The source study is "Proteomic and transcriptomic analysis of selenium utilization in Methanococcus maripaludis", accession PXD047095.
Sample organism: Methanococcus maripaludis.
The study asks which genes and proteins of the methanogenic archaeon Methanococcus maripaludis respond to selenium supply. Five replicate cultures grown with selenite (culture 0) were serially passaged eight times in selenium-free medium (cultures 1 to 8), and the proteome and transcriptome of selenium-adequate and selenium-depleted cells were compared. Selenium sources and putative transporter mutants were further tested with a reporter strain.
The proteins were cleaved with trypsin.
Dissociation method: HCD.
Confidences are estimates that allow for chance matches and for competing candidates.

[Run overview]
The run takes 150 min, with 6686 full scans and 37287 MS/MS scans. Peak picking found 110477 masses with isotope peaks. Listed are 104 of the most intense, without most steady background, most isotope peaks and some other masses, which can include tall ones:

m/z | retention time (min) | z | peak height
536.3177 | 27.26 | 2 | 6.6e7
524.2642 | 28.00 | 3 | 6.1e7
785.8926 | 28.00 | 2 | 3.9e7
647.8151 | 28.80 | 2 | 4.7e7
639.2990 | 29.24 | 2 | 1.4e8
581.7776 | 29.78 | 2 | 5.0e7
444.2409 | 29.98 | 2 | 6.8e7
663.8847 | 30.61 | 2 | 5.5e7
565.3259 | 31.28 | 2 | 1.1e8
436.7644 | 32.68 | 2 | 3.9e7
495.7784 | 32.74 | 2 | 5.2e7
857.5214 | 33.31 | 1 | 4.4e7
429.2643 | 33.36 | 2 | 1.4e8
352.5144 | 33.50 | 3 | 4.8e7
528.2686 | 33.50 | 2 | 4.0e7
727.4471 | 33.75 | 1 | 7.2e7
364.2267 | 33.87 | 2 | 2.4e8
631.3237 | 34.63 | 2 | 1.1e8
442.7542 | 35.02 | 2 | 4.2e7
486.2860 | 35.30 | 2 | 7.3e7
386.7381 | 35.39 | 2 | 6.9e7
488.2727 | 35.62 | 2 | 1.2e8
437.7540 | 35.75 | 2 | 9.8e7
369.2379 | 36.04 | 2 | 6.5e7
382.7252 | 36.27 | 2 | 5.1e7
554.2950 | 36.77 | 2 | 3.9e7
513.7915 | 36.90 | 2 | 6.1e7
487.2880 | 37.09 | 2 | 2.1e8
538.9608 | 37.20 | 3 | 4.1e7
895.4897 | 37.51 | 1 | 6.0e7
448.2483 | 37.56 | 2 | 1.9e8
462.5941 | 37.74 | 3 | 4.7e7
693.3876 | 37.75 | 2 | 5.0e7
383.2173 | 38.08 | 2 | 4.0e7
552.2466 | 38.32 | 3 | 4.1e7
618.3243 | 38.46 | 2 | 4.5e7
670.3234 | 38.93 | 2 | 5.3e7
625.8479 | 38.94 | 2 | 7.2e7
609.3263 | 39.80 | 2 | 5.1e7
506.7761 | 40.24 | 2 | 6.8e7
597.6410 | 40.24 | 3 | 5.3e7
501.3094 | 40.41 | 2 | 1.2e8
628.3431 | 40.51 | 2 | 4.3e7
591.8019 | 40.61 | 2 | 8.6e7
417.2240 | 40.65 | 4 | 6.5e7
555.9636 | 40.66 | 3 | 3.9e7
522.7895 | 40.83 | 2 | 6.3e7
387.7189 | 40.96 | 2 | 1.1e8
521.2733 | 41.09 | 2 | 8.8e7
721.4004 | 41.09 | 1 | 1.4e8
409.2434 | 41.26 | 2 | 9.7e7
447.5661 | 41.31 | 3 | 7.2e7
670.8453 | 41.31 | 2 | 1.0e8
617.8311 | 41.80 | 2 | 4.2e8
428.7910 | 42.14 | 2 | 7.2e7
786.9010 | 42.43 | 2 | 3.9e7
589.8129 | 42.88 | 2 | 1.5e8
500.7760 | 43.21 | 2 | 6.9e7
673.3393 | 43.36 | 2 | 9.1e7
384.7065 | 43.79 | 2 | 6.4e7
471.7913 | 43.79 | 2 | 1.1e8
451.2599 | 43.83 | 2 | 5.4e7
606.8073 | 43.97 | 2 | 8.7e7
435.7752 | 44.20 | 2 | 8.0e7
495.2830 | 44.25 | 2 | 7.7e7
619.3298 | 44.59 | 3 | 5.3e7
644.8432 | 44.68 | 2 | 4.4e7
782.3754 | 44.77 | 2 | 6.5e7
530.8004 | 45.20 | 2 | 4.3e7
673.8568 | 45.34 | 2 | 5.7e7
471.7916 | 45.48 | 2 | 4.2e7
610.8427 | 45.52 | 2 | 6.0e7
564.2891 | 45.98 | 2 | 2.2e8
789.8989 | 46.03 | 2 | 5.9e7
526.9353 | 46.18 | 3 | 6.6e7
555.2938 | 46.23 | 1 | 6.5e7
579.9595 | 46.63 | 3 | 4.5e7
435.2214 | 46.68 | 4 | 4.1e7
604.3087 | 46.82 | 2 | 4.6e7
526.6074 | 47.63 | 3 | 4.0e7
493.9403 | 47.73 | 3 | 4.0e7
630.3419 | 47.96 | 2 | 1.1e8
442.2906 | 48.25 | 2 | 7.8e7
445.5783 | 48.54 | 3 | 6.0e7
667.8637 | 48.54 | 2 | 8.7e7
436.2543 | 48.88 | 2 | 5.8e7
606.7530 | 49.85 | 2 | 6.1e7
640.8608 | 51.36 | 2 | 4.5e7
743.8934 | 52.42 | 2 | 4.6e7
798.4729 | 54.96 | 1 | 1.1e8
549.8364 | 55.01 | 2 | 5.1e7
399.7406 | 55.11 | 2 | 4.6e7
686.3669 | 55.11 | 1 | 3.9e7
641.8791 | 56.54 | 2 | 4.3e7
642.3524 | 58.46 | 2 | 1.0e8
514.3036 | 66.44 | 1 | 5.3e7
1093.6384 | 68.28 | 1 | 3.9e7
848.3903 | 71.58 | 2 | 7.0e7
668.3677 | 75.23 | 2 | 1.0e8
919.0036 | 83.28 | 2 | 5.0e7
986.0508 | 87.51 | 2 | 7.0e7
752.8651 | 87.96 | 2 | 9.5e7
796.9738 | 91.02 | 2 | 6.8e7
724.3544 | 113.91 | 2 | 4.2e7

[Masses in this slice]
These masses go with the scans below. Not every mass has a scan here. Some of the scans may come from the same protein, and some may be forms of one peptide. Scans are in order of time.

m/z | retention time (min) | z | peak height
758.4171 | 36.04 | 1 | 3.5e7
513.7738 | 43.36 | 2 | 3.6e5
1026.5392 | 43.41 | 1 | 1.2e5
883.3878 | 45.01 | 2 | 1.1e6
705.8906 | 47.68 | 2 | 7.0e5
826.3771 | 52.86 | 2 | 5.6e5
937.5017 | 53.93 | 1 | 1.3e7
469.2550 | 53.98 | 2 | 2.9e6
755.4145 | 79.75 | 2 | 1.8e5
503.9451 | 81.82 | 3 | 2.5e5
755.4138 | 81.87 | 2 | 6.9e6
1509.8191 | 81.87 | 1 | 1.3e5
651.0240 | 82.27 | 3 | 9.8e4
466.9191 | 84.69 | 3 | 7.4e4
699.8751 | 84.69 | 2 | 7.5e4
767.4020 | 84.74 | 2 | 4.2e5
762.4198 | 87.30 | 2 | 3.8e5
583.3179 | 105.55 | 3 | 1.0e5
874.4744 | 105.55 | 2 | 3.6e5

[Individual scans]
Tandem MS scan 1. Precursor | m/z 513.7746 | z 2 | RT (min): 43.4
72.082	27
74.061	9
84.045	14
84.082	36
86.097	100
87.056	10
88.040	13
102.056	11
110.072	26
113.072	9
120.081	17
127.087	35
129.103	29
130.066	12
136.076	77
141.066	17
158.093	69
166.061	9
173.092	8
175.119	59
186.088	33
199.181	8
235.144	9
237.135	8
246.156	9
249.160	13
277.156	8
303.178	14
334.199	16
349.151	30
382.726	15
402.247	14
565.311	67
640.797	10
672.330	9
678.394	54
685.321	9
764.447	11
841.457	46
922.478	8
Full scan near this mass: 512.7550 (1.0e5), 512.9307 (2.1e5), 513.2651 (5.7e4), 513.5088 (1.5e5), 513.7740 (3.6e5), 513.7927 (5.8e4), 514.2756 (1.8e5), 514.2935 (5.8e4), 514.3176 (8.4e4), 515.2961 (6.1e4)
Sequence: NAYIYVGAR - 99%
From: DNA polymerase II large subunit (polC, Q6M191)
Ion assignments: 86.097: L/I immonium; 136.076: Y immonium; 158.093: a2; 565.311: y5; 175.119: y1; 678.394: y6; 841.457: y7; 186.088: b2; 349.151: b3; 72.082: V immonium; 402.247: y4; 303.178: y3; 249.160: YI-CO internal; 87.056: a1; 246.156: y2; 277.156: YI internal

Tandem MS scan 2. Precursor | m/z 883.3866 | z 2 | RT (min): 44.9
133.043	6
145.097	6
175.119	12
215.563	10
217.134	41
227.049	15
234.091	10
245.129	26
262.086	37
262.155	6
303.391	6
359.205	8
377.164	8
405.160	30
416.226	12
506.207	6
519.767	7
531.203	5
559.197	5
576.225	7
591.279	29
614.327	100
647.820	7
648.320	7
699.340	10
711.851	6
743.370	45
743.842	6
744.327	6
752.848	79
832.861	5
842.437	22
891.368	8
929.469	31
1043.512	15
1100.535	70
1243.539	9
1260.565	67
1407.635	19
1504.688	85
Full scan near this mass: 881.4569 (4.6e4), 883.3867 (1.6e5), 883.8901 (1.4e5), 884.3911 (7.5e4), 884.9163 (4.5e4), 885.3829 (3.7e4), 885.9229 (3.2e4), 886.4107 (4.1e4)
Sequence: TC(+57.02)PFC(+57.02)GNSVEPTGPSR - 99%
From: DNA polymerase II large subunit (polC, Q6M191)
Ion assignments: 614.327: y6; 1504.688: y14; 752.848: y14++; 1100.535: y11; 1260.565: y12; 743.370: y7; 217.134: PF-CO internal; 262.086: b2; 929.469: y9; 405.160: C(+57.02)PF internal; 245.129: PF internal; 842.437: y8; 1407.635: y13; 1043.512: y10; 416.226: y4; 175.119: y1; 234.091: a2; 1243.539: y12-NH3; 359.205: y3; 576.225: PFC(+57.02)GN internal; 744.327: y14-NH3++; 743.842: y14-H2O++; 506.207: b4; 262.155: y2; 133.043: C(cam) immonium; 832.861: y15++

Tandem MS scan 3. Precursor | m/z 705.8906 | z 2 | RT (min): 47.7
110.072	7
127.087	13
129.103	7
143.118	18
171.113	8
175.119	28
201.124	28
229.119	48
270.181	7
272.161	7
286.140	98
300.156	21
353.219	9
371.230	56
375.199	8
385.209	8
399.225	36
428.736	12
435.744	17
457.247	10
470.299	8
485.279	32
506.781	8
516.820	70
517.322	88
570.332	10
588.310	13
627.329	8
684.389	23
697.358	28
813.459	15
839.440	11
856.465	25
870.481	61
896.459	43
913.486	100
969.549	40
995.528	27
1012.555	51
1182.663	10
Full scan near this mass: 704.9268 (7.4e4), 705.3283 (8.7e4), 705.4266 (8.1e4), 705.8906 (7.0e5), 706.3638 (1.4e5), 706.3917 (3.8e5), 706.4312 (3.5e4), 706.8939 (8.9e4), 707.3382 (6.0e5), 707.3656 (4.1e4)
Sequence: VEGIVGPK(+43.01)NVAER - 90%
From: DNA polymerase II large subunit (polC, Q6M191)
Ion assignments: 913.486: y8; 286.140: b3; 371.230: a4; 1012.555: y9; 229.119: b2; 896.459: y8-NH3; 399.225: b4; 175.119: y1; 201.124: a2; 995.528: y9-NH3; 856.465: y7; 300.156: EGI internal; 143.118: GI-CO internal; 588.310: y5; 428.736: y7++; 839.440: y7-NH3; 457.247: y8++; 1182.663: y11; 506.781: y9++; 375.199: y3; 171.113: GI internal; 270.181: GIV internal

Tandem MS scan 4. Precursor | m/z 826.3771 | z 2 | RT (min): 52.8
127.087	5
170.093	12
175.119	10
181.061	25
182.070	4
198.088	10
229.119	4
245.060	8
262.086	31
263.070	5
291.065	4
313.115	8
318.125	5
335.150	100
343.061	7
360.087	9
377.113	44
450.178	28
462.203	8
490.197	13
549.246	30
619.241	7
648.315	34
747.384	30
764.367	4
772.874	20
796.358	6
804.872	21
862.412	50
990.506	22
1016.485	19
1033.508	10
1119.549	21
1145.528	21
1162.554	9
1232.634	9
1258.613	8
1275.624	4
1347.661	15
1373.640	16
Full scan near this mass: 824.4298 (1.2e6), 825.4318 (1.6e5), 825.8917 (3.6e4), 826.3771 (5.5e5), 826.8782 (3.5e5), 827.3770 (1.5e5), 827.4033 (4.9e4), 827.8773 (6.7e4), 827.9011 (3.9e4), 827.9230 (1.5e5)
Sequence: NM(+15.99)DLEK(+43.01)DVVVDC(+57.02)R - 90%
From: S-adenosylmethionine synthase (mat, P0CW62)
Ion assignments: 335.150: y2; 862.412: y7; 377.113: b3; 648.315: y5; 262.086: b2; 747.384: y6; 549.246: y4; 450.178: y3; 1145.528: y9-NH3; 1016.485: y8-NH3; 1373.640: y11-NH3; 490.197: b4; 198.088: b2-CH4SO; 175.119: y1; 1033.508: y8; 360.087: b3-NH3; 1162.554: y9; 313.115: b3-CH4SO; 462.203: a4; 1258.613: y10-NH3; 245.060: b2-NH3; 619.241: b5; 263.070: M(+15.99)D internal; 318.125: y2-NH3; 229.119: DL internal

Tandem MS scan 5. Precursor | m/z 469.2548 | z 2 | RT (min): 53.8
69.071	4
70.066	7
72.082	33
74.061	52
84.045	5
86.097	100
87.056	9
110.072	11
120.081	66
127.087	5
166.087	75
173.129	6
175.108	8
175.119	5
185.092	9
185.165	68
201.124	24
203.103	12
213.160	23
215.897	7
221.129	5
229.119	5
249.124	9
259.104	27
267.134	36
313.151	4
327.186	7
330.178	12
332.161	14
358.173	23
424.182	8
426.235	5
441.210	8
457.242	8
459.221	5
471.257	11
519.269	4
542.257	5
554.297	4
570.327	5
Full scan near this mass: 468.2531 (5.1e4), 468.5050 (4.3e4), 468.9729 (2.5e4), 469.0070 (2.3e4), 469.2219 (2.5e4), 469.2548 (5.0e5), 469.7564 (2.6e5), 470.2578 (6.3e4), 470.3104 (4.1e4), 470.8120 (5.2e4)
Sequence: IVSGNVTTF - 98%
From: S-adenosylmethionine synthase (mat, P0CW62)
Ion assignments: 86.097: L/I immonium; 166.087: y1; 185.165: a2; 120.081: F immonium; 74.061: T immonium; 267.134: y2; 72.082: V immonium; 259.104: SGN internal; 201.124: VT internal; 213.160: b2; 358.173: VSGN internal; 203.103: TT internal; 471.257: b5; 87.056: N immonium; 249.124: y2-H2O; 185.092: TT-H2O internal; 175.108: TT-CO internal; 173.129: VT-CO internal; 570.327: b6

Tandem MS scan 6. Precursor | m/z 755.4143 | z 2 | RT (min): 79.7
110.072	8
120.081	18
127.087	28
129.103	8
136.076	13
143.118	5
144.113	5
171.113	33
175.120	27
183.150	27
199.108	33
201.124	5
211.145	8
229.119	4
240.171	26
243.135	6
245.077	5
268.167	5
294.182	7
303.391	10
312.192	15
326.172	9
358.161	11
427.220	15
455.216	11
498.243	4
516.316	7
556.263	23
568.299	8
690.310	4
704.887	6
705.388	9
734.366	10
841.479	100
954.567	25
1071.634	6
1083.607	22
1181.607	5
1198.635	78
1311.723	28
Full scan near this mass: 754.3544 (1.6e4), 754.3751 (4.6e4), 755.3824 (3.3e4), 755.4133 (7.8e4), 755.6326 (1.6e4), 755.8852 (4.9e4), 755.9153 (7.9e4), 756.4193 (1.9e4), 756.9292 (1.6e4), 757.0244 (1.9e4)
Sequence: TPIDEIPVEIVER - 99%
From: S-adenosylmethionine synthase (mat, P0CW62)
Ion assignments: 841.479: y7; 1198.635: y10; 199.108: b2; 171.113: a2; 1311.723: y11; 175.120: y1; 183.150: PI-CO internal; 954.567: y8; 556.263: b5; 1083.607: y9; 312.192: b3; 427.220: b4; 358.161: IDE internal; 455.216: PIDE internal; 326.172: PID internal; 705.388: y12++ isotope; 211.145: PI internal; 568.299: PIDEI internal; 294.182: b3-H2O; 516.316: y4; 243.135: EI internal; 704.887: y12++; 245.077: DE internal; 201.124: ID-CO internal; 1181.607: y10-NH3; 229.119: ID internal

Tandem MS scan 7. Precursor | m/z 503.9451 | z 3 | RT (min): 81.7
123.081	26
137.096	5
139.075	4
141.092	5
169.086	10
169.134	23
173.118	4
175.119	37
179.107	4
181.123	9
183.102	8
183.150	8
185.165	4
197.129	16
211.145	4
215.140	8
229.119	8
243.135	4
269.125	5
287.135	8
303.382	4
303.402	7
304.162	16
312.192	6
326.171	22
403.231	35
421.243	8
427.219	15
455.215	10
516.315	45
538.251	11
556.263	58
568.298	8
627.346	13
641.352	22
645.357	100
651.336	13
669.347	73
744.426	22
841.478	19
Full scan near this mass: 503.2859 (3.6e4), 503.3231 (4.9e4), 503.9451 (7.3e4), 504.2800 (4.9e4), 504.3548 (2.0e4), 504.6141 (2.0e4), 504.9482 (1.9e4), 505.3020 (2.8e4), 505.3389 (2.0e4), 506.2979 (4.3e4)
The same neutral mass as scan 6, in a different charge state, but 2 min later. Shared peaks include scan 6's b3, b4, b5, y1, y4 and y7.
Sequence: TPIDEIPVEIVER - 98%
From: S-adenosylmethionine synthase (mat, P0CW62)
Ion assignments: 645.357: y5; 669.347: b6; 556.263: b5; 516.315: y4; 175.119: y1; 403.231: y3; 169.134: PV-CO internal; 641.352: a6; 326.171: PID internal; 744.426: y6; 841.478: y7; 304.162: y2; 197.129: PV internal; 427.219: b4; 627.346: y5-H2O; 651.336: b6-H2O; 538.251: b5-H2O; 455.215: PIDE internal; 421.243: y7++; 229.119: ID internal; 215.140: EI-CO internal; 568.298: PIDEI internal; 287.135: y2-NH3; 183.150: PI-CO internal; 312.192: b3; 243.135: EI internal; 211.145: PI internal

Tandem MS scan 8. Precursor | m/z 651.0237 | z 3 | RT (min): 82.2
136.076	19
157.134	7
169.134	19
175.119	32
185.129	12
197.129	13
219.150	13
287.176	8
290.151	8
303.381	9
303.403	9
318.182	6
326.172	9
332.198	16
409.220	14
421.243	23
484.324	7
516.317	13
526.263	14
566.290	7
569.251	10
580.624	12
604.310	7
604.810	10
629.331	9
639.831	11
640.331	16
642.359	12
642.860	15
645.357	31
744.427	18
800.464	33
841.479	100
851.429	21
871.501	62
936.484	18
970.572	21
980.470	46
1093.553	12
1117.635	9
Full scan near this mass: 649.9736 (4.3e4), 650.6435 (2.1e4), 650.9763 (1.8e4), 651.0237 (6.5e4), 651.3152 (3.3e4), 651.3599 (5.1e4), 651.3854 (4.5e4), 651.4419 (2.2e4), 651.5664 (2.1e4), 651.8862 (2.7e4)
Sequence: (+43.01)-LERTPIDEIPVEIVER - 40%
From: S-adenosylmethionine synthase (mat, P0CW62), if the peptide is right
Ion assignments: 841.479: y7; 980.470: b8-NH3; 175.119: y1; 645.357: y5; 421.243: y7++; 851.429: b7-NH3; 169.134: PV-CO internal; 744.427: y6; 526.263: b4-NH3; 197.129: PV internal; 516.317: y4; 1093.553: b9-NH3; 326.172: PID internal

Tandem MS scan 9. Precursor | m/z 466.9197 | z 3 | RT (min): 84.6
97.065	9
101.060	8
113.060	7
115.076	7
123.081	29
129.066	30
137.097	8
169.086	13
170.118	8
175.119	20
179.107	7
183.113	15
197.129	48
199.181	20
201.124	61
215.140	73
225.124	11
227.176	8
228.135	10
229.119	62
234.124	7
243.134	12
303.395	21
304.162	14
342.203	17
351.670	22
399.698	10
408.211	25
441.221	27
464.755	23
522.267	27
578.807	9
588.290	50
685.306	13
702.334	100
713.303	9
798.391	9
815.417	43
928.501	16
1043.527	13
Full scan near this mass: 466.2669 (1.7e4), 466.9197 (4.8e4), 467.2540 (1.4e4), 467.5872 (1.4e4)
Sequence: EILDLLNFHER - 99%
From: DNA-binding HxlR family transcriptional regulator (HNP86_001751, A0A7J9NVA0)
Ion assignments: 702.334: y5; 215.140: a2; 229.119: LD internal; 201.124: LD-CO internal; 588.290: y4; 815.417: y6; 522.267: y8++; 441.221: y3; 408.211: y6++; 464.755: y7++; 351.670: y5++; 199.181: IL-CO internal; 175.119: y1; 342.203: ILD internal; 928.501: y7; 304.162: y2; 685.306: y5-NH3; 1043.527: y8; 243.134: b2; 225.124: b2-H2O; 228.135: LN internal; 399.698: y6-NH3++; 798.391: y6-NH3; 578.807: y9++; 227.176: IL internal

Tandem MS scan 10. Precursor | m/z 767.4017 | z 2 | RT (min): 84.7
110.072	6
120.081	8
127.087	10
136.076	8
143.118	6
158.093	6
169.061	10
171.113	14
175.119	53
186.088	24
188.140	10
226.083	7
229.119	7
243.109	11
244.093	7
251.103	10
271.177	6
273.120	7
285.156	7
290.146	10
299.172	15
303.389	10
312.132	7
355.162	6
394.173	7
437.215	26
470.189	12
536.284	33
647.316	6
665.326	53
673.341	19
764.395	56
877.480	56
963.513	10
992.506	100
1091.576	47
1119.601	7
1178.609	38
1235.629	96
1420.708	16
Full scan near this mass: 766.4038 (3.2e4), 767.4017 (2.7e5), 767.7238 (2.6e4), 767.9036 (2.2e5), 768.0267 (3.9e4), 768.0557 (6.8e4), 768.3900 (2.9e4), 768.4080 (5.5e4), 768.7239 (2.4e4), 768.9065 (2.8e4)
Sequence: IGQGSVDLVEVFDR - 99%
From: S-adenosylmethionine synthase (mat, P0CW62)
Ion assignments: 992.506: y8; 1235.629: y11; 877.480: y7; 764.395: y6; 665.326: y5; 175.119: y1; 1091.576: y9; 1178.609: y10; 536.284: y4; 437.215: y3; 186.088: GQ internal; 673.341: y12-H2O++; 1420.708: y13; 299.172: b3; 171.113: b2; 243.109: GQG internal; 290.146: y2; 120.081: F immonium; 229.119: DL internal; 273.120: y2-NH3; 271.177: a3; 647.316: y5-H2O; 158.093: y1-NH3; 143.118: a2

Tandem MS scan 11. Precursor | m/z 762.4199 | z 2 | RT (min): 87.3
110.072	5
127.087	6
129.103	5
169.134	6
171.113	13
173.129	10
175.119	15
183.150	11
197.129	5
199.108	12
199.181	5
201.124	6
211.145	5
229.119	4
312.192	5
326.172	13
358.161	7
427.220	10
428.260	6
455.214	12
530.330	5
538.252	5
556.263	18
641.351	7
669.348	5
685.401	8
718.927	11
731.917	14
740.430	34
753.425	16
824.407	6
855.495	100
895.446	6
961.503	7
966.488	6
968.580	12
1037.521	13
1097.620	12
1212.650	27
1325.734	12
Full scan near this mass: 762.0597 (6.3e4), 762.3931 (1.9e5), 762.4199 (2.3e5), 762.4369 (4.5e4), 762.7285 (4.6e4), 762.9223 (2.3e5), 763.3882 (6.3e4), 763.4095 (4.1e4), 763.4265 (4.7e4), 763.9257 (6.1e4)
Relative to scan 6, this peptide measures about 14.01 Da heavier. Shared peaks include that scan's b2, b3, b4, b5 and y1. Shifted by that mass: that scan's y4 to 530.330, y7 to 855.495, y8 to 968.580, y9 to 1097.620, y10 to 1212.650.
Sequence: TPIDEIPVEIVE(+14.02)R - 85%
From: S-adenosylmethionine synthase (mat, P0CW62)
Ion assignments: 855.495: y7; 740.430: y6-H2O; 1212.650: y10; 556.263: b5; 175.119: y1; 326.172: PID internal; 171.113: a2; 199.108: b2; 1325.734: y11; 1097.620: y9; 968.580: y8; 455.214: PIDE internal; 183.150: PI-CO internal; 427.220: b4; 358.161: IDE internal; 641.351: a6; 201.124: ID-CO internal; 169.134: PV-CO internal; 211.145: PI internal; 669.348: b6; 312.192: b3; 197.129: PV internal; 530.330: y4; 538.252: b5-H2O; 229.119: ID internal

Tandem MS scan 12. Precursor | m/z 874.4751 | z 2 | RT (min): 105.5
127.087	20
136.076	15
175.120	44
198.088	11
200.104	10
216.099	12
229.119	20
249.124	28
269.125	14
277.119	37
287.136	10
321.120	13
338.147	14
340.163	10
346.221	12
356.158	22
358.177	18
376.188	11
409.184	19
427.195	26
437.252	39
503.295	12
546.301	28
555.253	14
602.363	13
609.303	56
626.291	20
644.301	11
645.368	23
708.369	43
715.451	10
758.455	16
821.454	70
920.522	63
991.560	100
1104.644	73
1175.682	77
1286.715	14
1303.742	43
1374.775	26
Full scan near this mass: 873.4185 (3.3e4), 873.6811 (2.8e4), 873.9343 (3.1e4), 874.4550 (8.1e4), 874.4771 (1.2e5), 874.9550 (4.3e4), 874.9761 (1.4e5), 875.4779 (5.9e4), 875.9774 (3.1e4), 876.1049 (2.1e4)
Sequence: SAGGTAQALAVLVGDYVR - 99%
From: DNA polymerase II large subunit (polC, Q6M191)
Ion assignments: 991.560: y9; 1175.682: y11; 1104.644: y10; 821.454: y7; 920.522: y8; 609.303: y5; 175.120: y1; 708.369: y6; 1303.742: y12; 437.252: y3; 1374.775: y13; 427.195: b6-H2O; 356.158: b5-H2O; 626.291: b8-H2O; 136.076: Y immonium; 555.253: b7-H2O; 1286.715: y12-NH3; 216.099: b3; 198.088: b3-H2O; 644.301: b8; 287.136: AGGT internal; 200.104: AQ internal

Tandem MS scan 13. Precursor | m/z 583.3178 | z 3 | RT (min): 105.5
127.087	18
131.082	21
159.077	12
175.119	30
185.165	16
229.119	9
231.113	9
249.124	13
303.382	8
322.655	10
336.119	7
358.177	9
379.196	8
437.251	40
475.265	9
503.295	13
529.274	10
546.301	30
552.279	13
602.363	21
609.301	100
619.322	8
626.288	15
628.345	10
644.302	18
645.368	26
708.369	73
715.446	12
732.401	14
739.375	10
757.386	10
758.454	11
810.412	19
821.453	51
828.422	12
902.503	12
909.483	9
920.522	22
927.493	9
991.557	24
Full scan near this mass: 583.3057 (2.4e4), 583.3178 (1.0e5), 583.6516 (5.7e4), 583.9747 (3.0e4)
The same neutral mass as scan 12, at another charge and at about the same time. The peaks in common include that scan's b8, y1, y3, y5, y6, y7, y8 and y9.
Sequence: SAGGTAQALAVLVGDYVR - 99%
From: DNA polymerase II large subunit (polC, Q6M191)
Ion assignments: 609.301: y5; 708.369: y6; 821.453: y7; 437.251: y3; 175.119: y1; 991.557: y9; 920.522: y8; 131.082: a2; 810.412: b10-H2O; 644.302: b8; 626.288: b8-H2O; 552.279: y4; 159.077: b2; 828.422: b10; 757.386: b9; 739.375: b9-H2O; 927.493: b11; 909.483: b11-H2O; 336.119: GDY internal

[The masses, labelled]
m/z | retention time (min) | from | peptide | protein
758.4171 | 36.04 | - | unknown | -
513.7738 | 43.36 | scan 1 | NAYIYVGAR | polC
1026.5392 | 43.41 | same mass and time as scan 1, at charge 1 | NAYIYVGAR | polC
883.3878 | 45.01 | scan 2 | TC(+57.02)PFC(+57.02)GNSVEPTGPSR | polC
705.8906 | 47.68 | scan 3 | VEGIVGPK(+43.01)NVAER | polC
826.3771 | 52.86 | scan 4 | NM(+15.99)DLEK(+43.01)DVVVDC(+57.02)R | mat
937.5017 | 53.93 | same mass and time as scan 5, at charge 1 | IVSGNVTTF | mat
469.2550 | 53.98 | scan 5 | IVSGNVTTF | mat
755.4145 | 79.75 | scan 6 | TPIDEIPVEIVER | mat
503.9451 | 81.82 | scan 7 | TPIDEIPVEIVER | mat
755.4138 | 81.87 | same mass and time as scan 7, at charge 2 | TPIDEIPVEIVER | mat
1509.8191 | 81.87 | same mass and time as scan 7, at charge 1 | TPIDEIPVEIVER | mat
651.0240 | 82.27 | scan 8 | (+43.01)-LERTPIDEIPVEIVER (only a guess) | mat, if the peptide is right
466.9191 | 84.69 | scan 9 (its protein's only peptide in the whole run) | EILDLLNFHER | DNA-binding HxlR family transcriptional regulator (A0A7J9NVA0) (rests on one peptide)
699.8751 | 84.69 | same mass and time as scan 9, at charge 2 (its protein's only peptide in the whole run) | EILDLLNFHER | DNA-binding HxlR family transcriptional regulator (A0A7J9NVA0) (rests on one peptide)
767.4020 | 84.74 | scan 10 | IGQGSVDLVEVFDR | mat
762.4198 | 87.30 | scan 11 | TPIDEIPVEIVE(+14.02)R | mat
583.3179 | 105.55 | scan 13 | SAGGTAQALAVLVGDYVR | polC
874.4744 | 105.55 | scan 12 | SAGGTAQALAVLVGDYVR | polC

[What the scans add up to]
- Scans 1, 2, 3, 12 and 13: 4 peptides of DNA polymerase II large subunit (polC, Q6M191). These scans cover residues 54-66, 149-166, 605-613 and 674-689 of its 1131 residues.
- Scans 4, 5, 6, 7, 10 and 11: 4 peptides of S-adenosylmethionine synthase (mat, P0CW62). These scans cover residues 12-24, 127-153 and 397-405 of its 405 residues. Scan 8 may belong here too.